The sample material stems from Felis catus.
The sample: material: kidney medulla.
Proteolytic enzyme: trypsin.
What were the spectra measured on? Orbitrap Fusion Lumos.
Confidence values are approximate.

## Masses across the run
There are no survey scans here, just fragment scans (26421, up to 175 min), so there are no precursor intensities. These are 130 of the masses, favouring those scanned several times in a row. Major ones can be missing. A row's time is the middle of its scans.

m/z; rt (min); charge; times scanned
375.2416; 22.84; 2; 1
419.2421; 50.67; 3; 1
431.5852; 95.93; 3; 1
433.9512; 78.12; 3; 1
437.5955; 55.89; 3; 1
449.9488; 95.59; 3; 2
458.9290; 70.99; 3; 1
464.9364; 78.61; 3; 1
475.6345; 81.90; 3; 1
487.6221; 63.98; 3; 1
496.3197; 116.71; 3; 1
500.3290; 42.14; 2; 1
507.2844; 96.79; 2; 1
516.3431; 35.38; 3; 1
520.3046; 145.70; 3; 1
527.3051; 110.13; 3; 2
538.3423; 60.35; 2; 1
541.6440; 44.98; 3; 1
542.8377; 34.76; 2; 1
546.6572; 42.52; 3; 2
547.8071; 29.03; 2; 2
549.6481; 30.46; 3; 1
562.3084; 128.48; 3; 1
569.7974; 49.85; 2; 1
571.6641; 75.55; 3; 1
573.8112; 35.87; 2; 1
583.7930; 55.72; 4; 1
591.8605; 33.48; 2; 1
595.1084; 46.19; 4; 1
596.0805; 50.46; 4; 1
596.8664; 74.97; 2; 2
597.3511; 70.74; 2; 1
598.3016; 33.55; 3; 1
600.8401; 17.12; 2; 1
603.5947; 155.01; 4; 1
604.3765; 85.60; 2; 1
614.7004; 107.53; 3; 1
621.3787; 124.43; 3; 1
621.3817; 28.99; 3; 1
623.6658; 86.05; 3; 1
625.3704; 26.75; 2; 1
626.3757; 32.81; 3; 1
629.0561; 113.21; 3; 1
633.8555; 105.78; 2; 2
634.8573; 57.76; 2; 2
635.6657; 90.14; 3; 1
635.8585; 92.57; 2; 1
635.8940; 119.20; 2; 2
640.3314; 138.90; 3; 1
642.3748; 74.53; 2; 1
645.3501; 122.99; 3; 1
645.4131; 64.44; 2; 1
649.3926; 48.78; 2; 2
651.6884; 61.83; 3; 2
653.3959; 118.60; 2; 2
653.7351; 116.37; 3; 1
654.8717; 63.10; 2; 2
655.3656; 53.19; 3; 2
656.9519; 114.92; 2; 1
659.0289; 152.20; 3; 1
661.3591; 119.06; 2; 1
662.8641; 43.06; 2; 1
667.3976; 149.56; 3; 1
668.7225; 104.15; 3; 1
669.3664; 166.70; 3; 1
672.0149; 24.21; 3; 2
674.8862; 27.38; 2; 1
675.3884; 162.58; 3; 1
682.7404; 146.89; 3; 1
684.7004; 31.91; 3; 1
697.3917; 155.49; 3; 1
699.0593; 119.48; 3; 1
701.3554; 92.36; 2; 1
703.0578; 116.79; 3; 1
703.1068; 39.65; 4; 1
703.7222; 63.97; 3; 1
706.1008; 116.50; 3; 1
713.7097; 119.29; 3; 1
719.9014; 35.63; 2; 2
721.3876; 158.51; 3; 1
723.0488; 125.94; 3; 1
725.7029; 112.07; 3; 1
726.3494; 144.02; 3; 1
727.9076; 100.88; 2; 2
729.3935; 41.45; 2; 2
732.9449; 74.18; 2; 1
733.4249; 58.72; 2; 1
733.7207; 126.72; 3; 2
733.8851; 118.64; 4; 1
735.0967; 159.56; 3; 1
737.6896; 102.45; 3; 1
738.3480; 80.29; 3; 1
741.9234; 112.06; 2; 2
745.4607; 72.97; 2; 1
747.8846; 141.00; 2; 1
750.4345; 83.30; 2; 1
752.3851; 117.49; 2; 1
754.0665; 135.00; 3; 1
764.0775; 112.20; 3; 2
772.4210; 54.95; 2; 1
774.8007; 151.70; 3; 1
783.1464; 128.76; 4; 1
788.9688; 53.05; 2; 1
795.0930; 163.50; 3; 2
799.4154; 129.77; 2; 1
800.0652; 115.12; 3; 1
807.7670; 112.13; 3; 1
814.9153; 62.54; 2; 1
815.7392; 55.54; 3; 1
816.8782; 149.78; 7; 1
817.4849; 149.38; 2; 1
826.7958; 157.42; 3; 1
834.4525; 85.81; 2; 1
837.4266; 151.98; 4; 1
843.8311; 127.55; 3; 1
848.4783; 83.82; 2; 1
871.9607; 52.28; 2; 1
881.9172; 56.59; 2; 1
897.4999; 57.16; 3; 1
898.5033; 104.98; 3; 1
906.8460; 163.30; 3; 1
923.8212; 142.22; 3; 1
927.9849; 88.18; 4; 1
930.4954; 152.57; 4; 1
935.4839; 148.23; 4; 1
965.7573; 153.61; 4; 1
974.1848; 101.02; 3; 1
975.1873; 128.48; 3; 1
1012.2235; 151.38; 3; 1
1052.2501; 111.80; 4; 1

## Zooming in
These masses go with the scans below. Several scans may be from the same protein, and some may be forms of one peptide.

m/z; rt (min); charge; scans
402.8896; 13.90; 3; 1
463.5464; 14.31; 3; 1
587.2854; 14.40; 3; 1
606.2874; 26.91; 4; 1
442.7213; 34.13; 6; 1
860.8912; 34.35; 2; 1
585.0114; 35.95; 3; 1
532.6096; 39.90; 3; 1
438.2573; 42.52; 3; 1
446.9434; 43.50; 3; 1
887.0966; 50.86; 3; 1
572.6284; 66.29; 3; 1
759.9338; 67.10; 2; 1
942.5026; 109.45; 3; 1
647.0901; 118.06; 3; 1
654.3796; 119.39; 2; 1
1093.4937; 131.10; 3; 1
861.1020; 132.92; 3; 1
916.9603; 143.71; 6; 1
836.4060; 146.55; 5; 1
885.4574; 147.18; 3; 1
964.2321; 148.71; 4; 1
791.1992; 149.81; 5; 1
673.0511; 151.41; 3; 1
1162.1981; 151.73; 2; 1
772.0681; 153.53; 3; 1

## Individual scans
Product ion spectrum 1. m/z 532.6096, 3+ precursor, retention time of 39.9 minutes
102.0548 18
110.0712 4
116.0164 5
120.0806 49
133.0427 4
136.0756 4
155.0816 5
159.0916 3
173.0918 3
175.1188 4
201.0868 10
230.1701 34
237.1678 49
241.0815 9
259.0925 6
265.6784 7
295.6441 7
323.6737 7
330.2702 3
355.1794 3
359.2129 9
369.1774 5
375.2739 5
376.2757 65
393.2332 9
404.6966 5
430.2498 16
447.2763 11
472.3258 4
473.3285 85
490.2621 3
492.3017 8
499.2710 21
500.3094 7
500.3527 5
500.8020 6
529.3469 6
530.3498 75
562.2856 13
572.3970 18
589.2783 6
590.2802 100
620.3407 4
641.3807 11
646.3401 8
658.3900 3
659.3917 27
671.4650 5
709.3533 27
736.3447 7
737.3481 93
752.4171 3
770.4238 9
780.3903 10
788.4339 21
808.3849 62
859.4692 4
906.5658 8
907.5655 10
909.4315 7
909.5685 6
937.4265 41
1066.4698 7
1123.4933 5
What each peak is:
- 376.28: y1 +K(+229.16)
- 473.33: y2 +P
- 237.17: y2++
- 530.35: y3 +G
- 265.68: y3++
- 659.39: y4 +E
- 788.43: y5 +E
- 859.47: y6 +A
- 359.21: b1 +(+229.16)-E
- 430.25: b2 +A
- 590.28: b3 +C(+57.02)
- 737.35: b4 +F
- 808.38: b5 +A
- 937.43: b6 +E
- 1066.47: b7 +E
- 1123.49: b8 +G
- 641.38: y4-H2O
- 770.42: y5-H2O
- 562.29: a3
- 709.35: a4
- 780.39: a5
- 909.43: a6
- 155.08: internal GP
- 173.09: internal AE-CO
- 201.09: internal AE
- 241.08: internal EE-H2O
- 259.09: internal EE
- 102.05: imm(E)
- 120.08: imm(F)
- 133.04: imm(C(cam))
- 230.17: cleaved tag
First choice: (+229.16)-EAC(+57.02)FAEEGPK(+229.16)
Confidence in the match: 99%
Source protein: Albumin (ALB, P49064)

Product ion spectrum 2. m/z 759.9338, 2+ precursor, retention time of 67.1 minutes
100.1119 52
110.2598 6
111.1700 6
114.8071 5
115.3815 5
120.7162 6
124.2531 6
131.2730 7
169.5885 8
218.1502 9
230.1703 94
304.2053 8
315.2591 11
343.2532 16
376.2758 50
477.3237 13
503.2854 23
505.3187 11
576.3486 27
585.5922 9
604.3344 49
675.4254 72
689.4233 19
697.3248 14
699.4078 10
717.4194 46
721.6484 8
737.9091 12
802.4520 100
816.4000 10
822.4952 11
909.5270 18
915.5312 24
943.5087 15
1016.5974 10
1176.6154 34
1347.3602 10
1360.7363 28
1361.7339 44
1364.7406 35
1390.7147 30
What each peak is:
- 376.28: y1 +K(+229.16)
- 505.32: y2 +E
- 576.35: y3 +A
- 802.45: y5 +PE
- 915.53: y6 +L
- 1016.60: y7 +T
- 1176.62: y8 +C(+57.02)
- 343.25: b1 +(+229.16)-L
- 503.29: b2 +C(+57.02)
- 604.33: b3 +T
- 717.42: b4 +L
- 943.51: b6 +PE
- 699.41: b4-H2O
- 315.26: a1
- 689.42: a4
- 230.17: cleaved tag
First choice: (+229.16)-LC(+57.02)TLPEAEK(+229.16)
Confidence in the match: 99%
Source protein: Albumin (ALB, P49064)

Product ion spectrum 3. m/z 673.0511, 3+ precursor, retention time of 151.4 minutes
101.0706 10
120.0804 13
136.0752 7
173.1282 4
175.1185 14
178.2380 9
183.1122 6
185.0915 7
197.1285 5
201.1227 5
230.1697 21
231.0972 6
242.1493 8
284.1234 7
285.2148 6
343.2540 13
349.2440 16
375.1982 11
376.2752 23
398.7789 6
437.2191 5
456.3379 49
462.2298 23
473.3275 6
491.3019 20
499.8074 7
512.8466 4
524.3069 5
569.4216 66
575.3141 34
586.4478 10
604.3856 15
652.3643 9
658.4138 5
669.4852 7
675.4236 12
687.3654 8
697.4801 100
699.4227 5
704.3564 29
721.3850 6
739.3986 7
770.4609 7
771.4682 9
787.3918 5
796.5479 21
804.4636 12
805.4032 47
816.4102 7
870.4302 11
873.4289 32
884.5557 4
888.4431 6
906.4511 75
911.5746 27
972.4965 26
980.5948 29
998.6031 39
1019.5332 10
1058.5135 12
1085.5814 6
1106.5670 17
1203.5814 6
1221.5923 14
What each peak is:
- 175.12: y1 +R
- 375.20: y3 +AE
- 462.23: y4 +S
- 575.31: y5 +L
- 704.36: y6 +E
- 805.40: y7 +T
- 906.45: y8 +T
- 1019.53: y9 +L
- 1106.57: y10 +S
- 1221.59: y11 +D
- 343.25: b1 +(+229.16)-L
- 456.34: b2 +L
- 569.42: b3 +L
- 697.48: b4 +Q
- 796.55: b5 +V
- 911.57: b6 +D
- 998.60: b7 +S
- 787.39: y7-H2O
- 888.44: y8-H2O
- 1203.58: y11-H2O
- 980.59: b7-H2O
- 669.49: a4
- 173.13: internal SL-CO
- 183.11: internal SL-H2O
- 201.12: internal SL
- 231.10: internal TE
- 242.15: internal LQ
- 101.07: imm(Q)
- 230.17: cleaved tag
First choice: (+229.16)-LLLQVDSLTTELSAER
Confidence in the match: 99%
Source protein: Myosin heavy chain 14 (MYH14, A0ABI8A7B1)

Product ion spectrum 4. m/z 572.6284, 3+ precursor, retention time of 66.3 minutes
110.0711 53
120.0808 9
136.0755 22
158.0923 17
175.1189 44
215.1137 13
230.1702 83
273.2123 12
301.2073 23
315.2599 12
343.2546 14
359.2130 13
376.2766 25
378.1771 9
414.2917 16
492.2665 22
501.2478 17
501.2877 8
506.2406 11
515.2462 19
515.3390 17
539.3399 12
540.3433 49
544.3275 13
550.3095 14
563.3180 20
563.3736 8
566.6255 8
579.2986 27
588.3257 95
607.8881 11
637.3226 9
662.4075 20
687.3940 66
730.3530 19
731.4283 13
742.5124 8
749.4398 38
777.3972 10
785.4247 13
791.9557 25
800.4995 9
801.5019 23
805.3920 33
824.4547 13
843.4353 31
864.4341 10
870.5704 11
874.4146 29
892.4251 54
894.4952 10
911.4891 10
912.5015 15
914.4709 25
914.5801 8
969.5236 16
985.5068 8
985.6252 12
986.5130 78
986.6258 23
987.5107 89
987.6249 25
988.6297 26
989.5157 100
What each peak is:
- 175.12: y1 +R
- 588.33: y5
- 687.39: y6 +V
- 824.45: y7 +H
- 911.49: y8 +S
- 492.27: b2 +(+229.16)-FD
- 579.30: b3 +S
- 805.39: b5 +PE
- 892.43: b6 +S
- 515.25: b7++ +H
- 158.09: y1-NH3
- 874.41: b6-H2O
- 506.24: b7-H2O++
- 777.40: a5
- 864.43: a6
- 566.63: precursor-H2O+++
- 110.07: imm(H)
- 120.08: imm(F)
- 230.17: cleaved tag
First choice: (+229.16)-FDSPESHVGVAWR
Confidence in the match: 99%
Source protein: Cystathionine beta-synthase (CBS, A0ABI7ZK01)

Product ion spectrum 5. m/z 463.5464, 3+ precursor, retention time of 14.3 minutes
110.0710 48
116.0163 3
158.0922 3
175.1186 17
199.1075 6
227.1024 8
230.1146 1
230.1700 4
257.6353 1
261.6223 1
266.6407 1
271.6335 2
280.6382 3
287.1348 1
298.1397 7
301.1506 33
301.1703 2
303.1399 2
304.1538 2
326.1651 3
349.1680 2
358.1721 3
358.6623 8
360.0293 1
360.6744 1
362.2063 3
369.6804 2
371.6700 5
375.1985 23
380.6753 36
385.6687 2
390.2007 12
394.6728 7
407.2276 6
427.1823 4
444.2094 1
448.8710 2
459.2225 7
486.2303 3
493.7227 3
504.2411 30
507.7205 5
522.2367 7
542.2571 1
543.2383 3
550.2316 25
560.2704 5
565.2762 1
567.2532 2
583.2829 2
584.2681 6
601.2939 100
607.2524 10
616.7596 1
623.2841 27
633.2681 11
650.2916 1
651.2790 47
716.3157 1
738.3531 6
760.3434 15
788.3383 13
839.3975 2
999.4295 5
What each peak is:
- 175.12: y1 +R
- 375.20: y3 +AE
- 504.24: y4 +E
- 601.29: y5 +P
- 301.15: y5++
- 738.35: y6 +H
- 369.68: y6++
- 839.40: y7 +T
- 999.43: y8 +C(+57.02)
- 390.20: b1 +(+229.16)-C(+57.02)
- 550.23: b2 +C(+57.02)
- 651.28: b3 +T
- 788.34: b4 +H
- 394.67: b4++
- 507.72: b6++ +PE
- 543.24: b7++ +A
- 158.09: y1-NH3
- 287.13: y2-NH3
- 358.17: y3-NH3
- 486.23: y4-H2O
- 583.28: y5-H2O
- 584.27: y5-NH3
- 360.67: y6-H2O++
- 633.27: b3-H2O
- 385.67: b4-H2O++
- 362.21: a1
- 522.24: a2
- 623.28: a3
- 760.34: a4
- 199.11: internal PE-CO
- 227.10: internal PE
- 298.14: internal PEA
- 427.18: internal PEAE
- 110.07: imm(H)
- 230.17: cleaved tag
First choice: (+229.16)-C(+57.02)C(+57.02)THPEAER
Confidence in the match: 99%
Source protein: Albumin (ALB, P49064)

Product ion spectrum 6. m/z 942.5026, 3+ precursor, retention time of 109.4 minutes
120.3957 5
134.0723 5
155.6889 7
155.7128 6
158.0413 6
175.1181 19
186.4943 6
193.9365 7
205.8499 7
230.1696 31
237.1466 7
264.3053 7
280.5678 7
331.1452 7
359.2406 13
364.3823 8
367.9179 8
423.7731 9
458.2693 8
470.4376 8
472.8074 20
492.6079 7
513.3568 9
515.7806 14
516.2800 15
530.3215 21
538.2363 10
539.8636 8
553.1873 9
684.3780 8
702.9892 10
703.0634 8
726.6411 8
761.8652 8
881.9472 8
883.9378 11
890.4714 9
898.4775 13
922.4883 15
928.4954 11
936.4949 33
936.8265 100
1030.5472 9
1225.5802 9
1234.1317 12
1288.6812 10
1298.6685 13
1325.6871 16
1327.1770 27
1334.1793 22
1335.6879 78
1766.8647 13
What each peak is:
- 175.12: y1 +R
- 359.24: y3 +AI
- 472.81: y6++ +VK(+229.16)E
- 530.32: y7++ +D
- 1288.68: y9 +ND
- 513.36: b3 +(+229.16)-LGL
- 458.27: b6++ +MRD
- 1030.55: b7 +D
- 515.78: b7++
- 1325.69: b19++
- 936.49: precursor-NH3+++
- 230.17: cleaved tag
- 516.28: b7++ isotope
- 936.83: precursor-NH3+++ isotope
First choice: (+229.16)-LGLMRDDTIYENDDVK(+229.16)EAIR isolated at M+1
Confidence in the match: 90%
Source protein: Cytochrome b-c1 complex subunit 7 (UQCRB, A0ABI7YQP3)

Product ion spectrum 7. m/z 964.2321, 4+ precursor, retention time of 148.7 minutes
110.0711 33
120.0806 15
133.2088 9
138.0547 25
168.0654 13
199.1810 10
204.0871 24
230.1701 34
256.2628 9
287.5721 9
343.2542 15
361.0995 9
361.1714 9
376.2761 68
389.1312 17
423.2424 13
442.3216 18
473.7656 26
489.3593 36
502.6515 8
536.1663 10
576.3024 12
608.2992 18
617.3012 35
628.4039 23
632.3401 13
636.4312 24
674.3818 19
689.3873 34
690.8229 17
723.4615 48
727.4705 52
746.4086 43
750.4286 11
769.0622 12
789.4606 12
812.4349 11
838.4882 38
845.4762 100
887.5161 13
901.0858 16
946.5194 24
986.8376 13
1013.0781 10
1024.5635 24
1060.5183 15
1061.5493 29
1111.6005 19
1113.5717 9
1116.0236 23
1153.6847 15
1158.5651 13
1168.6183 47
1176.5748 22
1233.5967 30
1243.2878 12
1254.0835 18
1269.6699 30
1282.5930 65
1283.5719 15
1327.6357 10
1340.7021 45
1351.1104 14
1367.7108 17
What each peak is:
- 632.34: y6
- 1060.52: y10
- 1116.02: y21++
- 1254.08: y23++ +FE
- 1282.59: y24++ +G
- 1351.11: y25++ +H
- 901.09: y25+++
- 343.25: b1 +(+229.16)-L
- 442.32: b2 +V
- 628.40: b3 +W
- 727.47: b4 +V
- 1153.68: b8
- 674.38: b10++ +HG
- 812.43: b12++ +FE
- 110.07: imm(H)
- 120.08: imm(F)
- 230.17: cleaved tag
First choice: (+229.16)-LVWVPSELHGFEAAALRDEGEEEAEVELAESGR
Confidence in the match: 90%
Source protein: Myosin heavy chain 14 (MYH14, A0ABI8A7B1)

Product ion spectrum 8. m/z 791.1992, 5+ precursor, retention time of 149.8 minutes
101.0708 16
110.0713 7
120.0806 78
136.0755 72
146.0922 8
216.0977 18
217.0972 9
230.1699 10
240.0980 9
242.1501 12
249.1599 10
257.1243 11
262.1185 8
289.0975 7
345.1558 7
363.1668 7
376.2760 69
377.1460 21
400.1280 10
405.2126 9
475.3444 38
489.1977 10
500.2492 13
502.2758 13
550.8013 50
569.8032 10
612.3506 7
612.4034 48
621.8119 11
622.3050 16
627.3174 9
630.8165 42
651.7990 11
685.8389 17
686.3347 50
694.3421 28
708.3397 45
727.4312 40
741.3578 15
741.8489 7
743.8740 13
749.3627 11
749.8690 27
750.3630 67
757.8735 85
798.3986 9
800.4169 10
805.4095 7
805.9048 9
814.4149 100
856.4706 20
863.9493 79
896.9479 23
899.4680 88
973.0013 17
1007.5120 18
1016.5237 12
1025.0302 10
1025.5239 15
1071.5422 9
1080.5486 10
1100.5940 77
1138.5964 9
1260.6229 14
What each peak is:
- 376.28: y1 +K(+229.16)
- 475.34: y2 +V
- 612.40: y3 +H
- 727.43: y4 +D
- 856.47: y5 +E
- 502.28: y6++ +F
- 1100.59: y7 +P
- 550.80: y7++
- 1260.62: y8 +C(+57.02)
- 630.82: y8++
- 896.95: y12++
- 262.12: b2 +FN
- 377.15: b3 +D
- 651.80: b11++
- 708.34: b12++ +L
- 757.87: b13++ +V
- 814.41: b14++ +L
- 863.95: b15++ +V
- 899.47: b16++ +A
- 973.00: b17++ +F
- 1016.52: b18++ +S
- 1080.55: b19++ +Q
- 621.81: y8-H2O++
- 622.31: y8-NH3++
- 685.84: y9-H2O++
- 686.33: y9-NH3++
- 749.87: y10-H2O++
- 750.36: y10-NH3++
- 749.36: b13-NH3++
- 805.41: b14-H2O++
- 805.90: b14-NH3++
- 1007.51: b18-H2O++
- 1071.54: b19-H2O++
- 216.10: internal SQ
- 242.15: internal LQ
- 257.12: internal QQ
- 289.10: internal QC(+57.02)
- 345.16: internal FSQ-H2O
- 363.17: internal FSQ
- 405.21: internal QYL
- 489.20: internal PFED
- 101.07: imm(Q)
- 110.07: imm(H)
- 120.08: imm(F)
- 136.08: imm(Y)
- 230.17: cleaved tag
First choice: FNDLGEEHFRGLVLVAFSQYLQQC(+57.02)PFEDHVK(+229.16)
Confidence in the match: 99%
Source protein: Albumin (ALB, P49064)

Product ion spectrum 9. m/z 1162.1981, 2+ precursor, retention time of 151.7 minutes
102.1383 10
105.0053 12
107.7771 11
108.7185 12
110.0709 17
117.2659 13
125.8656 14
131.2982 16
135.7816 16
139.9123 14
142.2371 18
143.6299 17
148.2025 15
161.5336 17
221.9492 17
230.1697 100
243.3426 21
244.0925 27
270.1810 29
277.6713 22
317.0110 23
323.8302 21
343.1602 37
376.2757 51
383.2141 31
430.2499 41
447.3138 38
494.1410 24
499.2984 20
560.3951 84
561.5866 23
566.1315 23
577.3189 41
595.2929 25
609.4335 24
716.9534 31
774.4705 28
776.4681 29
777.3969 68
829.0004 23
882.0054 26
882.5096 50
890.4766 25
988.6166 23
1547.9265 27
What each peak is:
- 376.28: y1 +K(+229.16)
- 447.31: y2 +A
- 560.40: y3 +L
- 776.47: y5 +TD
- 988.62: y7 +LV
- 716.95: y9++ +SK(+229.16)
- 430.25: b2 +(+229.16)-AE
- 577.32: b3 +F
- 777.40: b5 +AE
- 890.48: b6 +I
- 882.01: b12++
- 230.17: cleaved tag
- 882.51: b12++ isotope
First choice: (+229.16)-AEFAEISK(+229.16)LVTDLAK(+229.16) isolated at M+1
Confidence in the match: 99%
Source protein: Albumin (ALB, P49064)

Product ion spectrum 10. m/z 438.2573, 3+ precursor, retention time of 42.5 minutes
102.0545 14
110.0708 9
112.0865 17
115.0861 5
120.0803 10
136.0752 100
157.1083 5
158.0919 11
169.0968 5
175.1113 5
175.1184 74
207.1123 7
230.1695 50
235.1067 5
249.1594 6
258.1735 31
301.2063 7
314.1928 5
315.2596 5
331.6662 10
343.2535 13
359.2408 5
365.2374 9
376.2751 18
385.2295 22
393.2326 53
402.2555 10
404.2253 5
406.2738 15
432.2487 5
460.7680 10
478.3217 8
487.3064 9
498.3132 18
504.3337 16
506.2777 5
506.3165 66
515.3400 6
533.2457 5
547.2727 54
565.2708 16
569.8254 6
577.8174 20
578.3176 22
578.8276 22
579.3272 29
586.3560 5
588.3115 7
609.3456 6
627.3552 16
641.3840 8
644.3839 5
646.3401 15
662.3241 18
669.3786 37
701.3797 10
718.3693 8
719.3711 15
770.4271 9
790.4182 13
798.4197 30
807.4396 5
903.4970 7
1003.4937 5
What each peak is:
- 175.12: y1 +R
- 402.26: y3 +AR
- 515.34: y4 +I
- 258.17: y4++
- 644.38: y5 +E
- 807.44: y6 +Y
- 404.23: y6++
- 460.77: y7++ +L
- 393.23: b1 +(+229.16)-Y
- 506.32: b2 +L
- 669.38: b3 +Y
- 798.42: b4 +E
- 569.83: b7++ +IAR
- 157.11: y1-H2O
- 158.09: y1-NH3
- 314.19: y2-NH3
- 385.23: y3-NH3
- 498.31: y4-NH3
- 627.36: y5-NH3
- 790.42: y6-NH3
- 903.50: y7-NH3
- 365.24: a1
- 478.32: a2
- 641.38: a3
- 770.43: a4
- 432.25: precursor-H2O+++
- 102.05: imm(E)
- 112.09: imm(R-NH3)
- 136.08: imm(Y)
- 230.17: cleaved tag
First choice: (+229.16)-YLYEIARR
Confidence in the match: 85%
Other candidates: (+229.16)-YIYEIARR [15%]
These differ only by I and L, which have the same mass.
Source protein: Albumin (ALB, P49064)

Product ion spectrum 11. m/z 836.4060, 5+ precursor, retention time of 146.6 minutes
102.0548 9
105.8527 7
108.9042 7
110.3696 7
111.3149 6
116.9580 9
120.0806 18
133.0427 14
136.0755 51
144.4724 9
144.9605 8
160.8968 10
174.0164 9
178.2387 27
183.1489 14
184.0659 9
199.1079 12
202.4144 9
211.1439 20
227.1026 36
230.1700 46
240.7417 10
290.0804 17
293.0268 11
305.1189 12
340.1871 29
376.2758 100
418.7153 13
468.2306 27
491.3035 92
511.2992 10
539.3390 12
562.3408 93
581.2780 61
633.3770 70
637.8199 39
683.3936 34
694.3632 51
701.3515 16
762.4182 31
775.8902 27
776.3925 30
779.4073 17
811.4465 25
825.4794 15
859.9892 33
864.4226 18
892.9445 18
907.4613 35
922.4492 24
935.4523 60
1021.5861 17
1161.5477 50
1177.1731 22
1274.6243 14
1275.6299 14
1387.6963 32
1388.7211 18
What each peak is:
- 376.28: y1 +K(+229.16)
- 491.30: y2 +D
- 562.34: y3 +A
- 633.38: y4 +A
- 762.42: y5 +E
- 922.45: y6 +C(+57.02)
- 701.35: b5
- 864.42: b6 +Y
- 935.45: b7 +A
- 468.23: b7++
- 1161.55: b9 +PE
- 581.28: b9++
- 1274.62: b10 +L
- 637.82: b10++
- 694.36: b11++ +L
- 775.89: b12++ +Y
- 892.94: b14++ +YA
- 907.46: a7
- 199.11: internal PE-CO
- 227.10: internal PE
- 290.08: internal EC(+57.02)
- 340.19: internal PEL
- 102.05: imm(E)
- 120.08: imm(F)
- 133.04: imm(C(cam))
- 136.08: imm(Y)
- 230.17: cleaved tag
- 776.39: b12++ isotope
- 1275.63: b10 isotope
First choice: RHPYFYAPELLYYAEEYK(+229.16)GVFTEC(+57.02)C(+57.02)EAADK(+229.16)
Confidence in the match: 90%
Source protein: Albumin (ALB, P49064)

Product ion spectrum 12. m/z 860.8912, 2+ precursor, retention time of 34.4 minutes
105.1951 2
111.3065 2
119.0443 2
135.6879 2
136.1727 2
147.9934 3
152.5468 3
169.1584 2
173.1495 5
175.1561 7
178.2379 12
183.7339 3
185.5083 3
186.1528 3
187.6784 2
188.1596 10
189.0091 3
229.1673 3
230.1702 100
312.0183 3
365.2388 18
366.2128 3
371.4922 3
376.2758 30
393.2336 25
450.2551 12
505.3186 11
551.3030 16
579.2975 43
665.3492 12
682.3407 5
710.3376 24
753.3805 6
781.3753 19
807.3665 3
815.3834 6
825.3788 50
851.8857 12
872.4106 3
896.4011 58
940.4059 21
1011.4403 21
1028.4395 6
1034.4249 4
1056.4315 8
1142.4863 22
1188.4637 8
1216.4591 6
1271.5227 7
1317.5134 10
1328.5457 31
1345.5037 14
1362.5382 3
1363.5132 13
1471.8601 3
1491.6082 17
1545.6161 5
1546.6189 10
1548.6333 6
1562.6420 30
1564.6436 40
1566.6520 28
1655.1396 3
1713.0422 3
What each peak is:
- 376.28: y1 +K(+229.16)
- 505.32: y2 +E
- 665.35: y3 +C(+57.02)
- 825.38: y4 +C(+57.02)
- 940.41: y5 +D
- 1011.44: y6 +A
- 1142.49: y7 +M
- 1271.52: y8 +E
- 1328.55: y9 +G
- 393.23: b1 +(+229.16)-Y
- 450.26: b2 +G
- 579.30: b3 +E
- 710.34: b4 +M
- 781.38: b5 +A
- 896.40: b6 +D
- 1056.43: b7 +C(+57.02)
- 1216.46: b8 +C(+57.02)
- 1345.50: b9 +E
- 807.37: y4-H2O
- 365.24: a1
- 551.30: a3
- 682.34: a4
- 753.38: a5
- 1028.44: a7
- 1188.46: a8
- 1317.51: a9
- 851.89: precursor-H2O++
- 230.17: cleaved tag
First choice: (+229.16)-YGEMADC(+57.02)C(+57.02)EK(+229.16)
Confidence in the match: 99%
Source protein: Albumin (ALB, P49064)

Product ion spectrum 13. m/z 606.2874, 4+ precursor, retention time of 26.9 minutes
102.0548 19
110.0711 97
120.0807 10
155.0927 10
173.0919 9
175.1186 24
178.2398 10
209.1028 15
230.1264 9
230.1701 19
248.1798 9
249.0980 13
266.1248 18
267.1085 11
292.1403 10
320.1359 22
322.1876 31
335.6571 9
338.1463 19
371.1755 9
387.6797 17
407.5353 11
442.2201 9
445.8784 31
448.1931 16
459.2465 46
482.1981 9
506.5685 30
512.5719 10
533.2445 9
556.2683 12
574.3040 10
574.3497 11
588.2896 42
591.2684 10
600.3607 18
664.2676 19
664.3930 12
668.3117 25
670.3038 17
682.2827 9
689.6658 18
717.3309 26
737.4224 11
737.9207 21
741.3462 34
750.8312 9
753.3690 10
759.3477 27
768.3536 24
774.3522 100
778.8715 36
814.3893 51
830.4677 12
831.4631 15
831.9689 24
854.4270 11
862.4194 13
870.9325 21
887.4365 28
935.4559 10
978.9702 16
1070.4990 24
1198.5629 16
What each peak is:
- 175.12: y1 +R
- 322.19: y2 +F
- 459.25: y3 +H
- 230.13: y3++
- 588.29: y4 +E
- 717.33: y5 +E
- 774.35: y6 +G
- 387.68: y6++
- 887.44: y7 +L
- 778.87: y12++
- 814.39: y13++ +A
- 870.93: y14++ +I
- 935.46: y15++ +E
- 978.97: y16++ +S
- 556.27: y18++++ +HQ
- 338.15: b3 +EAH
- 682.28: b6 +QSE
- 768.35: b13++
- 512.57: b13+++
- 442.22: y3-NH3
- 862.42: y14-NH3++
- 320.14: b3-H2O
- 448.19: b4-H2O
- 664.27: b6-H2O
- 759.35: b13-H2O++
- 102.05: a1
- 173.09: a2
- 209.10: internal AH
- 249.10: internal EH-H2O
- 266.12: internal HQ
- 267.11: internal EH
- 482.20: internal HQSE
- 533.24: internal RFND
- 110.07: imm(H)
- 120.08: imm(F)
First choice: EAHQSEIAHRFNDLGEEHFR
Confidence in the match: 95%
Source protein: Albumin (ALB, P49064)

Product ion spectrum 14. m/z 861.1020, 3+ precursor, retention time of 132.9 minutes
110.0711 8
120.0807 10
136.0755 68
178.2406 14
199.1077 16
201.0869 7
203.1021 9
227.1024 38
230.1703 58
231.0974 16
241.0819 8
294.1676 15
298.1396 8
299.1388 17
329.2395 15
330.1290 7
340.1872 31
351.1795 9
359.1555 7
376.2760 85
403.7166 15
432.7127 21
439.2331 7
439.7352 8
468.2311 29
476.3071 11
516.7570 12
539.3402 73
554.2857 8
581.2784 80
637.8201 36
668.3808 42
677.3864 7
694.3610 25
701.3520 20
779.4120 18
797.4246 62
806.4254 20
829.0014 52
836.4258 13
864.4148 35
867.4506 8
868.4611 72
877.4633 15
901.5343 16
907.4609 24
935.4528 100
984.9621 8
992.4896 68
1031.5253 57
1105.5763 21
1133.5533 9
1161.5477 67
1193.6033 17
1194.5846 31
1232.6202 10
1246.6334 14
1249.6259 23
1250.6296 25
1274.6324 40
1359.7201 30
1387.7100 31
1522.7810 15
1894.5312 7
Against scan 11, the neutral mass is about 1596.71 Da lighter. Recurring here: scan 11's b7, b7++, b9, b9++, b10, b10++, b11++ and y1.
What each peak is:
- 376.28: y1 +K(+229.16)
- 539.34: y2 +Y
- 668.38: y3 +E
- 797.42: y4 +E
- 868.46: y5 +A
- 1031.53: y6 +Y
- 1194.58: y7 +Y
- 294.17: b2 +RH
- 554.29: b4 +PY
- 701.35: b5 +F
- 351.18: b5++
- 864.41: b6 +Y
- 432.71: b6++
- 935.45: b7 +A
- 468.23: b7++
- 516.76: b8++ +P
- 1161.55: b9 +E
- 581.28: b9++
- 1274.63: b10 +L
- 637.82: b10++
- 1387.71: b11 +L
- 694.36: b11++
- 779.41: y4-H2O
- 836.43: a6
- 907.46: a7
- 1133.55: a9
- 1246.63: a10
- 1359.72: a11
- 199.11: internal PE-CO
- 201.09: internal AE
- 227.10: internal PE
- 298.14: internal APE
- 330.13: internal AEE
- 340.19: internal PEL
- 110.07: imm(H)
- 120.08: imm(F)
- 136.08: imm(Y)
- 230.17: cleaved tag
First choice: RHPYFYAPELLYYAEEYK(+229.16)
Confidence in the match: 99%
Source protein: Albumin (ALB, P49064)

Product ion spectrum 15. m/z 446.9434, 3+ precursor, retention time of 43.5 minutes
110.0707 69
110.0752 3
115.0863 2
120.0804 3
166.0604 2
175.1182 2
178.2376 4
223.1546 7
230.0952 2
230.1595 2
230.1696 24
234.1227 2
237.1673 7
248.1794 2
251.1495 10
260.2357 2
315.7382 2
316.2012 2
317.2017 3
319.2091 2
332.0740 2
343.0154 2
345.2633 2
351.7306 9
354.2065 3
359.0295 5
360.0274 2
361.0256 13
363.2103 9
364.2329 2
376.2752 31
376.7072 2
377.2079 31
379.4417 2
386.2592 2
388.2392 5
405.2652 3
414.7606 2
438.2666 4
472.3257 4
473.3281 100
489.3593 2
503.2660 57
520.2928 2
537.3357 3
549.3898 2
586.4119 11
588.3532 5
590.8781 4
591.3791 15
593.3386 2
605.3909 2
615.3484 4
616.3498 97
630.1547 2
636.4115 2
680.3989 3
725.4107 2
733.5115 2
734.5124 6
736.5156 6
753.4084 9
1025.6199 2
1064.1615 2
What each peak is: none made
First choice: unknown

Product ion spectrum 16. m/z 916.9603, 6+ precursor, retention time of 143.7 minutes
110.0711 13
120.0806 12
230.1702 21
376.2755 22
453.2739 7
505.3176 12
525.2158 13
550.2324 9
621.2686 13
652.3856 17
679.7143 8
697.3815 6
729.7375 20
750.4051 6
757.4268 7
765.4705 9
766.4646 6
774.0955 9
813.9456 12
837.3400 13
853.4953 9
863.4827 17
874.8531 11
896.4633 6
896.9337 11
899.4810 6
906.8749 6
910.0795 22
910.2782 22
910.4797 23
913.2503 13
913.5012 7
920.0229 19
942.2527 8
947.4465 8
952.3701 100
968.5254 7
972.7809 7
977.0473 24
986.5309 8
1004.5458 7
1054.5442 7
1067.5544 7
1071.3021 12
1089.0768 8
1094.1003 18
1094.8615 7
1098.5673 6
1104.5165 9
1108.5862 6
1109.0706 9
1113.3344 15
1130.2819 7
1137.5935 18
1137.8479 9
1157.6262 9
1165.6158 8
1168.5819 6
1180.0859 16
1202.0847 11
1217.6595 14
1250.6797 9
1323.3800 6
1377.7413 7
What each peak is:
- 376.28: y1 +K(+229.16)
- 505.32: y2 +E
- 652.39: y3 +F
- 765.47: y4 +L
- 1054.54: y6 +C(+57.02)E
- 1168.58: y7 +N
- 813.95: y9++ +K(+229.16)T
- 863.48: y10++ +V
- 920.02: y11++ +L
- 977.05: y12++ +N
- 697.38: y13+++ +H
- 1094.10: y14++ +P
- 729.74: y14+++
- 1377.74: y19++
- 550.23: b2 +(+229.16)-C(+57.02)C(+57.02)
- 621.27: b3 +A
- 837.34: b5 +TD
- 952.37: b6 +D
- 874.85: b13++
- 968.53: y12-NH3++
- 110.07: imm(H)
- 120.08: imm(F)
- 230.17: cleaved tag
First choice: (+229.16)-C(+57.02)C(+57.02)ATDDPPAC(+57.02)YAHVFDEFK(+229.16)PLVEEPHNLVK(+229.16)TNC(+57.02)ELFEK(+229.16)
Confidence in the match: 99%
Source protein: Albumin (ALB, P49064)

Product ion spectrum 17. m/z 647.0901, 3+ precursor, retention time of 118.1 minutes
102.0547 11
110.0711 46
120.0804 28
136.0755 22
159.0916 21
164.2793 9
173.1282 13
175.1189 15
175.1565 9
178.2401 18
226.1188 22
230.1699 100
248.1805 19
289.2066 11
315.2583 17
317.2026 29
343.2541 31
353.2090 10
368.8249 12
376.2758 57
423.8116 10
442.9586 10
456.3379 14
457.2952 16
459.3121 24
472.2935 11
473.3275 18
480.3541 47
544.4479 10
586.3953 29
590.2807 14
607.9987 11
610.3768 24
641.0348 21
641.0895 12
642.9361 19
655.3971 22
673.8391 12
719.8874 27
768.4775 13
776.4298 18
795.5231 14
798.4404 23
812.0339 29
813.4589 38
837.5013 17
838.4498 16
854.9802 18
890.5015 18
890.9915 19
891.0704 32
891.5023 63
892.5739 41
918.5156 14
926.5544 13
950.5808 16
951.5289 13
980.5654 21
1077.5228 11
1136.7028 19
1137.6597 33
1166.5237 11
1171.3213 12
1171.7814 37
What each peak is:
- 376.28: y1 +K(+229.16)
- 423.81: y3++ +LK(+229.16)
- 480.35: y4++ +I
- 1171.78: y6 +PD
- 586.40: y6++
- 642.94: y7++ +L
- 812.03: y10++ +PQI
- 317.20: b1 +(+229.16)-S
- 655.40: b4 +PQI
- 768.48: b5 +L
- 980.57: b7 +PD
- 289.21: a1
- 641.09: precursor-H2O+++
- 230.17: cleaved tag
First choice: (+229.16)-SPQILPDILK(+229.16)K(+229.16)
Confidence in the match: 99%
Source protein: Cystathionine beta-synthase (CBS, A0ABI7ZK01)

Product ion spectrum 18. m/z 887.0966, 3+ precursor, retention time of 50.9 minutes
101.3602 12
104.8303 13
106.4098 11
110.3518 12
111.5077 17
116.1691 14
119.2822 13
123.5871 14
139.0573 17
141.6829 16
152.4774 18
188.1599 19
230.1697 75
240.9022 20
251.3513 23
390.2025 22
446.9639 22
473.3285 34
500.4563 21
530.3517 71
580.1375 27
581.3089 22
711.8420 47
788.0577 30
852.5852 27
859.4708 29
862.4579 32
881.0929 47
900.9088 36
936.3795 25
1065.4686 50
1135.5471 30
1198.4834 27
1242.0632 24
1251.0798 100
Compared with scan 1, this peptide measures about 1063.46 Da heavier. Recurring here: that scan's y2, y3 and y6.
What each peak is:
- 473.33: y2 +PK(+229.16)
- 530.35: y3 +G
- 859.47: y6 +AEE
- 862.46: y11++
- 1135.55: y16++
- 390.20: b1 +(+229.16)-C(+57.02)
- 936.38: b6
- 711.84: b8++ +K(+229.16)E
- 900.91: b11++ +AC(+57.02)F
- 1065.47: b14++ +AEE
- 881.09: precursor-H2O+++
- 230.17: cleaved tag
First choice: (+229.16)-C(+57.02)C(+57.02)AAEDK(+229.16)EAC(+57.02)FAEEGPK(+229.16)
Confidence in the match: 90%
Source protein: Albumin (ALB, P49064)

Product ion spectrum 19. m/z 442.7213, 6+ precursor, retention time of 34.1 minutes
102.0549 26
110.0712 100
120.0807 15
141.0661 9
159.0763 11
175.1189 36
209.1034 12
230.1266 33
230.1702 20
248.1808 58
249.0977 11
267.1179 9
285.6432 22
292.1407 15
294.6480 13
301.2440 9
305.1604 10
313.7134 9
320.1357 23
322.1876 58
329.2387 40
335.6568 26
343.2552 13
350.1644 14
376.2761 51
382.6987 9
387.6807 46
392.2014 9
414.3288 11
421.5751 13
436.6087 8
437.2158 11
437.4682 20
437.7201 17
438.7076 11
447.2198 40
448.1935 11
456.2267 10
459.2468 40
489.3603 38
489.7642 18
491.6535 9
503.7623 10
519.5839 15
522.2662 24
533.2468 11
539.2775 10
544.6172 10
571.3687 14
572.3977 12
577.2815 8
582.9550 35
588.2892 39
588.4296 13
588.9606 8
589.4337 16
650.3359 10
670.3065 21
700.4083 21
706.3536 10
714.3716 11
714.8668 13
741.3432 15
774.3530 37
Relative to scan 13, the neutral mass is about 229.16 Da heavier. The peaks in common include scan 13's y1, y2, y3, y3++, y4, y6 and y6++. Moved by the same mass, divided by the ion's charge: that scan's b13+++ to 588.96.
What each peak is:
- 175.12: y1 +R
- 322.19: y2 +F
- 459.25: y3 +H
- 230.13: y3++
- 588.29: y4 +E
- 294.65: y4++
- 774.35: y6 +GE
- 387.68: y6++
- 519.58: y12+++
- 456.23: b6++
- 588.96: b13+++
- 305.16: y2-NH3
- 285.64: y4-H2O++
- 350.16: y5-H2O++
- 382.70: b5-H2O++
- 447.22: b6-H2O++
- 503.76: b7-H2O++
- 539.28: b8-H2O++
- 209.10: internal AH
- 533.25: internal RFND
- 102.05: imm(E)
- 110.07: imm(H)
- 120.08: imm(F)
- 230.17: cleaved tag
First choice: (+229.16)-EAHQSEIAHRFNDLGEEHFR
Confidence in the match: 90%
Source protein: Albumin (ALB, P49064)

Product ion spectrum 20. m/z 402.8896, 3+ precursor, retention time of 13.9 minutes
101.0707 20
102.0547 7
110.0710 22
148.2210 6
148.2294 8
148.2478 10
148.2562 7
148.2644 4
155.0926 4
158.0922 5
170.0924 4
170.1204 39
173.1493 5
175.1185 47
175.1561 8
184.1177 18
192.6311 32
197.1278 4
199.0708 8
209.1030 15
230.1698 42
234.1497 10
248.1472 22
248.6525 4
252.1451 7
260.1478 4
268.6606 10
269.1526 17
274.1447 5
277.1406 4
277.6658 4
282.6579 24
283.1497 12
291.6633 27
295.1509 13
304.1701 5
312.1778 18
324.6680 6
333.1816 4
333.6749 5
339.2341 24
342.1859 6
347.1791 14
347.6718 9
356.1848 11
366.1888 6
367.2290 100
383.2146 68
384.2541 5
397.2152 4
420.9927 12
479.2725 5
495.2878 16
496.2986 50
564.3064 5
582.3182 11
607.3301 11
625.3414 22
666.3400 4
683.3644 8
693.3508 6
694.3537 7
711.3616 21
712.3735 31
What each peak is:
- 175.12: y1 +R
- 312.18: y2 +H
- 383.21: y3 +A
- 496.30: y4 +I
- 248.65: y4++
- 625.34: y5 +E
- 712.37: y6 +S
- 367.23: b1 +(+229.16)-H
- 184.12: b1++
- 495.29: b2 +Q
- 248.15: b2++
- 582.32: b3 +S
- 291.66: b3++
- 711.36: b4 +E
- 356.18: b4++
- 158.09: y1-NH3
- 295.15: y2-NH3
- 366.19: y3-NH3
- 479.27: y4-NH3
- 607.33: y5-H2O
- 304.17: y5-H2O++
- 564.31: b3-H2O
- 282.66: b3-H2O++
- 283.15: b3-NH3++
- 693.35: b4-H2O
- 347.18: b4-H2O++
- 347.67: b4-NH3++
- 339.23: a1
- 683.36: a4
- 397.22: precursor-NH3+++
- 209.10: internal AH
- 101.07: imm(Q)
- 102.05: imm(E)
- 110.07: imm(H)
- 230.17: cleaved tag
First choice: (+229.16)-HQSEIAHR
Confidence in the match: 99%
Source protein: Albumin (ALB, P49064)

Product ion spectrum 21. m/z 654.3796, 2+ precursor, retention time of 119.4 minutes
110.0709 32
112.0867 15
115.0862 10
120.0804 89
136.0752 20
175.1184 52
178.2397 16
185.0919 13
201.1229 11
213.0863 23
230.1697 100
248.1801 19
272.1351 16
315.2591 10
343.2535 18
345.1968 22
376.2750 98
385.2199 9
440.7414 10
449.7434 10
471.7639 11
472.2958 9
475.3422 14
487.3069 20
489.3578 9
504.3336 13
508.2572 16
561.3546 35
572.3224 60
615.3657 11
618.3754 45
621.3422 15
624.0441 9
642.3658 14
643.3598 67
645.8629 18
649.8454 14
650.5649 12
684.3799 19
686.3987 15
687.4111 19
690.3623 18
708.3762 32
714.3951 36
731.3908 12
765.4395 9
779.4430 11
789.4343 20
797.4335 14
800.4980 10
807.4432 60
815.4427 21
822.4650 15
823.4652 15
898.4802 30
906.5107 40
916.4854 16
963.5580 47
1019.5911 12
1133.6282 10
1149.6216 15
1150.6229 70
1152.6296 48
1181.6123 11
What each peak is:
- 175.12: y1 +R
- 687.41: y6
- 800.50: y7 +L
- 963.56: y8 +Y
- 345.20: b1 +(+229.16)-D
- 508.26: b2 +Y
- 621.34: b3 +L
- 708.38: b4 +S
- 807.44: b5 +V
- 906.51: b6 +V
- 1019.59: b7 +L
- 1133.63: b8 +N
- 272.14: y2-NH3
- 385.22: y3-NH3
- 690.36: b4-H2O
- 789.43: b5-H2O
- 779.44: a5
- 645.86: precursor-NH3++
- 112.09: imm(R-NH3)
- 136.08: imm(Y)
- 230.17: cleaved tag
First choice: (+229.16)-DYLSVVLNR
Confidence in the match: 99%
Source protein: Albumin (ALB, P49064)

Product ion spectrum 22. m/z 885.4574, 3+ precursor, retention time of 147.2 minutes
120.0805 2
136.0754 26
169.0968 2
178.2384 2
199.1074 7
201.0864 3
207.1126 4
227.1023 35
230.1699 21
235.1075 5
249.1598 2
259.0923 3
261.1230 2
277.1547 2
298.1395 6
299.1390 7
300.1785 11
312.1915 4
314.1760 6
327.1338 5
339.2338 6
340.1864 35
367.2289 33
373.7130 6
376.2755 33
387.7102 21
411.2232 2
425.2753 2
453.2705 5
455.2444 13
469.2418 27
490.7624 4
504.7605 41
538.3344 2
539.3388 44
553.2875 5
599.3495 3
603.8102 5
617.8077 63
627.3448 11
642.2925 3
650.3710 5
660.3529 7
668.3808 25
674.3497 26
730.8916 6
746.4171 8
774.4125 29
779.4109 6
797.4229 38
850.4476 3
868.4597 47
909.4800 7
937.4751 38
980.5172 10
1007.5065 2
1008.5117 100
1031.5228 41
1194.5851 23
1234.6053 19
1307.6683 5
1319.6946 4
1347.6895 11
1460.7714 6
Against scan 14, the neutral mass is about 73.07 Da heavier. Shared peaks include that scan's y1, y2, y3, y4, y5, y6 and y7. Shifted by that mass, divided by the ion's charge: scan 14's b2 to 367.23 (b1 here), b4 to 627.34 (b3 here), b5 to 774.41 (b4 here), b5++ to 387.71 (b4++ here), b6 to 937.48 (b5 here).
What each peak is:
- 376.28: y1 +K(+229.16)
- 539.34: y2 +Y
- 668.38: y3 +E
- 797.42: y4 +E
- 868.46: y5 +A
- 1031.52: y6 +Y
- 1194.59: y7 +Y
- 1307.67: y8 +L
- 367.23: b1 +(+229.16)-H
- 627.34: b3 +PY
- 314.18: b3++
- 774.41: b4 +F
- 387.71: b4++
- 937.48: b5 +Y
- 469.24: b5++
- 1008.51: b6 +A
- 504.76: b6++
- 553.29: b7++ +P
- 1234.61: b8 +E
- 617.81: b8++
- 1347.69: b9 +L
- 674.35: b9++
- 1460.77: b10 +L
- 730.89: b10++
- 650.37: y3-H2O
- 779.41: y4-H2O
- 850.45: y5-H2O
- 339.23: a1
- 599.35: a3
- 746.42: a4
- 909.48: a5
- 980.52: a6
- 1319.69: a9
- 169.10: internal AP
- 199.11: internal PE-CO
- 201.09: internal AE
- 207.11: internal YA-CO
- 227.10: internal PE
- 235.11: internal YA
- 249.16: internal LY-CO
- 259.09: internal EE
- 261.12: internal PY
- 277.15: internal LY
- 298.14: internal APE
- 299.14: internal YY-CO
- 327.13: internal YY
- 340.19: internal PEL
- 411.22: internal APEL
- 453.27: internal PELL
- 642.29: internal PYFYA
- 120.08: imm(F)
- 136.08: imm(Y)
- 230.17: cleaved tag
First choice: (+229.16)-HPYFYAPELLYYAEEYK(+229.16)
Confidence in the match: 99%
Source protein: Albumin (ALB, P49064)

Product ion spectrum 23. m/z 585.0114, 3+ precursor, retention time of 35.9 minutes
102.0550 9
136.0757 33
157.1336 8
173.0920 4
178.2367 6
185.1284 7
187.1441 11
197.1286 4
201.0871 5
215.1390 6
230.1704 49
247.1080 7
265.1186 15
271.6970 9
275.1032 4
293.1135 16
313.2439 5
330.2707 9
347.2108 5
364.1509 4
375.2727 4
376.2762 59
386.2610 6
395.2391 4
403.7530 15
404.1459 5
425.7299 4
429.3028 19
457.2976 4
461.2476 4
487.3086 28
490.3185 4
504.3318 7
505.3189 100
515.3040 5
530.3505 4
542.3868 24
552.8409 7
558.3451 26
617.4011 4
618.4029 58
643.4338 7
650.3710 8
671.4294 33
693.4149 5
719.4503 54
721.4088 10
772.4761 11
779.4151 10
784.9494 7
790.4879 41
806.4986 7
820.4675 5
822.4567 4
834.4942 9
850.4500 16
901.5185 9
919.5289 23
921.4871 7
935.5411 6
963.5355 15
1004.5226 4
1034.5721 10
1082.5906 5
What each peak is:
- 376.28: y1 +K(+229.16)
- 505.32: y2 +E
- 618.40: y3 +L
- 719.45: y4 +T
- 790.49: y5 +A
- 919.53: y6 +E
- 1082.59: y7 +Y
- 784.95: y9++ +K(+229.16)E
- 820.47: y10++ +A
- 185.13: b2 +LA
- 542.39: b3 +K(+229.16)
- 271.70: b3++
- 671.43: b4 +E
- 834.49: b5 +Y
- 963.54: b6 +E
- 1034.57: b7 +A
- 487.31: y2-H2O
- 772.48: y5-H2O
- 901.52: y6-H2O
- 157.13: a2
- 643.43: a4
- 806.50: a5
- 935.54: a6
- 173.09: internal AT
- 187.14: internal TL-CO
- 197.13: internal TL-H2O
- 201.09: internal EA
- 215.14: internal TL
- 265.12: internal EY-CO
- 275.10: internal EY-H2O
- 293.11: internal EY
- 364.15: internal YEA
- 429.30: internal AK(+229.16)
- 558.35: internal AK(+229.16)E
- 650.37: internal K(+229.16)EY
- 721.41: internal AK(+229.16)EY
- 779.42: internal K(+229.16)EYE
- 102.06: imm(E)
- 136.08: imm(Y)
- 230.17: cleaved tag
First choice: LAK(+229.16)EYEATLEK(+229.16)
Confidence in the match: 99%
Source protein: Albumin (ALB, P49064)

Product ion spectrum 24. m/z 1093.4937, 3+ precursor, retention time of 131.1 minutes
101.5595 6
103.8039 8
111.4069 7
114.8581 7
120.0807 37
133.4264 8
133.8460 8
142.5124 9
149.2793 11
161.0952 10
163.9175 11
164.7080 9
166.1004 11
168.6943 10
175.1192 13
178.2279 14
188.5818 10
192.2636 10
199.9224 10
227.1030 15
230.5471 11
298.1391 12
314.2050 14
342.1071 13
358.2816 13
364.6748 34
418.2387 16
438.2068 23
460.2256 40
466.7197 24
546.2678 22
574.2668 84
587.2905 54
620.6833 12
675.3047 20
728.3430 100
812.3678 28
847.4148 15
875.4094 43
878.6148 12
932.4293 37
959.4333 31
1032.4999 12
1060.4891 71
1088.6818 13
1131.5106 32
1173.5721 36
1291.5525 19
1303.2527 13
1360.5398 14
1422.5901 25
What each peak is:
- 175.12: y1 +R
- 546.27: y4 +NEQ
- 675.30: y5 +E
- 812.37: y6 +H
- 959.43: y7 +F
- 1131.51: y9 +TA
- 1291.55: y10 +C(+57.02)
- 1422.59: y11 +M
- 460.23: b2 +(+229.16)-DD
- 574.27: b3 +N
- 728.34: b5 +PG
- 875.41: b6 +F
- 932.43: b7 +G
- 1060.49: b8 +Q
- 1173.57: b9 +L
- 847.41: a6
- 1032.50: a8
- 227.10: internal PE
- 298.14: internal PEA
- 314.21: internal LVT
- 120.08: imm(F)
First choice: (+229.16)-DDNPGFGQLVTPEADAMC(+57.02)TAFHENEQR
Confidence in the match: 99%
Source protein: Albumin (ALB, P49064)

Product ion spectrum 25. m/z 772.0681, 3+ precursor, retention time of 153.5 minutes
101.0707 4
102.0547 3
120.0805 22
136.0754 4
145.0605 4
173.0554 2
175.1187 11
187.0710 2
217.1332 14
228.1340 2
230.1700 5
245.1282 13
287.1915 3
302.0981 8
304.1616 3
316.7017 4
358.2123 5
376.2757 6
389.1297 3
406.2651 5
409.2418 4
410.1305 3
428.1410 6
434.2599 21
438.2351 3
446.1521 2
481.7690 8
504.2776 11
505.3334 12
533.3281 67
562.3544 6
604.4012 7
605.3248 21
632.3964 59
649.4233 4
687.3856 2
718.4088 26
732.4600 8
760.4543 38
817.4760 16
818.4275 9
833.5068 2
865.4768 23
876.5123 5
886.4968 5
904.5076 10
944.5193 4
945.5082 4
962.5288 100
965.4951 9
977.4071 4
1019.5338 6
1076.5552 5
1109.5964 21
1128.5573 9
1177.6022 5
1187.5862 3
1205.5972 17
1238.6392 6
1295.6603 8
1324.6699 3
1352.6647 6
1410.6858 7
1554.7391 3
What each peak is: none made
First choice: no confident match

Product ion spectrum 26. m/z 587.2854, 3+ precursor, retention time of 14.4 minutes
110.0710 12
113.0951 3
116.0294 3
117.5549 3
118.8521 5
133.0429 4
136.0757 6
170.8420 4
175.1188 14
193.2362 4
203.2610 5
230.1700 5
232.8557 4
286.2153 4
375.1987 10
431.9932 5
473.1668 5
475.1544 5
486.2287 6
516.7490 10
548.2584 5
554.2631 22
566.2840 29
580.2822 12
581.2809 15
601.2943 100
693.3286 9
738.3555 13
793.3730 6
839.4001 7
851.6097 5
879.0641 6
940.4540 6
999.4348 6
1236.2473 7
Compared with scan 5, this peptide measures about 371.22 Da heavier. The peaks in common include that scan's y1, y3, y5, y6, y7 and y8. Shifted by that mass, divided by the ion's charge: scan 5's b4++ to 580.28 (b8++ here), b6++ to 693.33 (b10++ here).
What each peak is:
- 175.12: y1 +R
- 375.20: y3 +AE
- 601.29: y5 +PE
- 738.36: y6 +H
- 839.40: y7 +T
- 999.43: y8 +C(+57.02)
- 554.26: y12+++
- 580.28: b8++
- 693.33: b10++ +PE
- 793.37: b12++ +AE
- 486.23: y4-H2O
- 581.28: precursor-H2O+++
- 110.07: imm(H)
- 133.04: imm(C(cam))
- 230.17: cleaved tag
First choice: VGSK(+229.16)C(+57.02)C(+57.02)THPEAER
Confidence in the match: 99%
Source protein: Albumin (ALB, P49064)

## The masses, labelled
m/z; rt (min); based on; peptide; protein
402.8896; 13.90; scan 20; (+229.16)-HQSEIAHR; ALB
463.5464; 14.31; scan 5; (+229.16)-C(+57.02)C(+57.02)THPEAER; ALB
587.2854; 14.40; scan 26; VGSK(+229.16)C(+57.02)C(+57.02)THPEAER; ALB
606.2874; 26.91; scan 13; EAHQSEIAHRFNDLGEEHFR; ALB
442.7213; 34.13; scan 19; (+229.16)-EAHQSEIAHRFNDLGEEHFR; ALB
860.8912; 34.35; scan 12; (+229.16)-YGEMADC(+57.02)C(+57.02)EK(+229.16); ALB
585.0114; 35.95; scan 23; LAK(+229.16)EYEATLEK(+229.16); ALB
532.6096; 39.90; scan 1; (+229.16)-EAC(+57.02)FAEEGPK(+229.16); ALB
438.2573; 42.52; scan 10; (+229.16)-YLYEIARR; ALB
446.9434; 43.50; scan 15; unlabelled; -
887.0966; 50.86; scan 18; (+229.16)-C(+57.02)C(+57.02)AAEDK(+229.16)EAC(+57.02)FAEEGPK(+229.16); ALB
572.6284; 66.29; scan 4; (+229.16)-FDSPESHVGVAWR; CBS
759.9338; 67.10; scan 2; (+229.16)-LC(+57.02)TLPEAEK(+229.16); ALB
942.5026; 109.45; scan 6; (+229.16)-LGLMRDDTIYENDDVK(+229.16)EAIR isolated at M+1; UQCRB
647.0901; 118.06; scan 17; (+229.16)-SPQILPDILK(+229.16)K(+229.16); CBS
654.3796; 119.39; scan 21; (+229.16)-DYLSVVLNR; ALB
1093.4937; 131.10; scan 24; (+229.16)-DDNPGFGQLVTPEADAMC(+57.02)TAFHENEQR; ALB
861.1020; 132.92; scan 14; RHPYFYAPELLYYAEEYK(+229.16); ALB
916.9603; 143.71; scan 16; (+229.16)-C(+57.02)C(+57.02)ATDDPPAC(+57.02)YAHVFDEFK(+229.16)PLVEEPHNLVK(+229.16)TNC(+57.02)ELFEK(+229.16); ALB
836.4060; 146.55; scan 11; RHPYFYAPELLYYAEEYK(+229.16)GVFTEC(+57.02)C(+57.02)EAADK(+229.16); ALB
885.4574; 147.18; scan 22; (+229.16)-HPYFYAPELLYYAEEYK(+229.16); ALB
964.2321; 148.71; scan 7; (+229.16)-LVWVPSELHGFEAAALRDEGEEEAEVELAESGR; MYH14
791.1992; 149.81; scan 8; FNDLGEEHFRGLVLVAFSQYLQQC(+57.02)PFEDHVK(+229.16); ALB
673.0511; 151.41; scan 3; (+229.16)-LLLQVDSLTTELSAER; MYH14
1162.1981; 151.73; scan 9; (+229.16)-AEFAEISK(+229.16)LVTDLAK(+229.16) isolated at M+1; ALB
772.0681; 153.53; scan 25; unlabelled; -

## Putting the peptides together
- Scans 1, 2, 5, 8, 9, 10, 11, 12, 13, 14, 16, 18, 19, 20, 21, 22, 23, 24 and 26: 18 peptides of Albumin (ALB, P49064). These scans cover residues 25-65, 108-117, 131-157, 162-198, 250-264, 373-421, 457-469, 475-483, 537-545 and 582-598 of its 608 residues.
- Scans 3 and 7: 2 peptides of Myosin heavy chain 14 (MYH14, A0ABI8A7B1). These scans cover residues 56-88 and 1730-1745 of its 1949 residues.
- Scans 4 and 17: 2 peptides of Cystathionine beta-synthase (CBS, A0ABI7ZK01). These scans cover residues 312-322 and 436-448 of its 830 residues.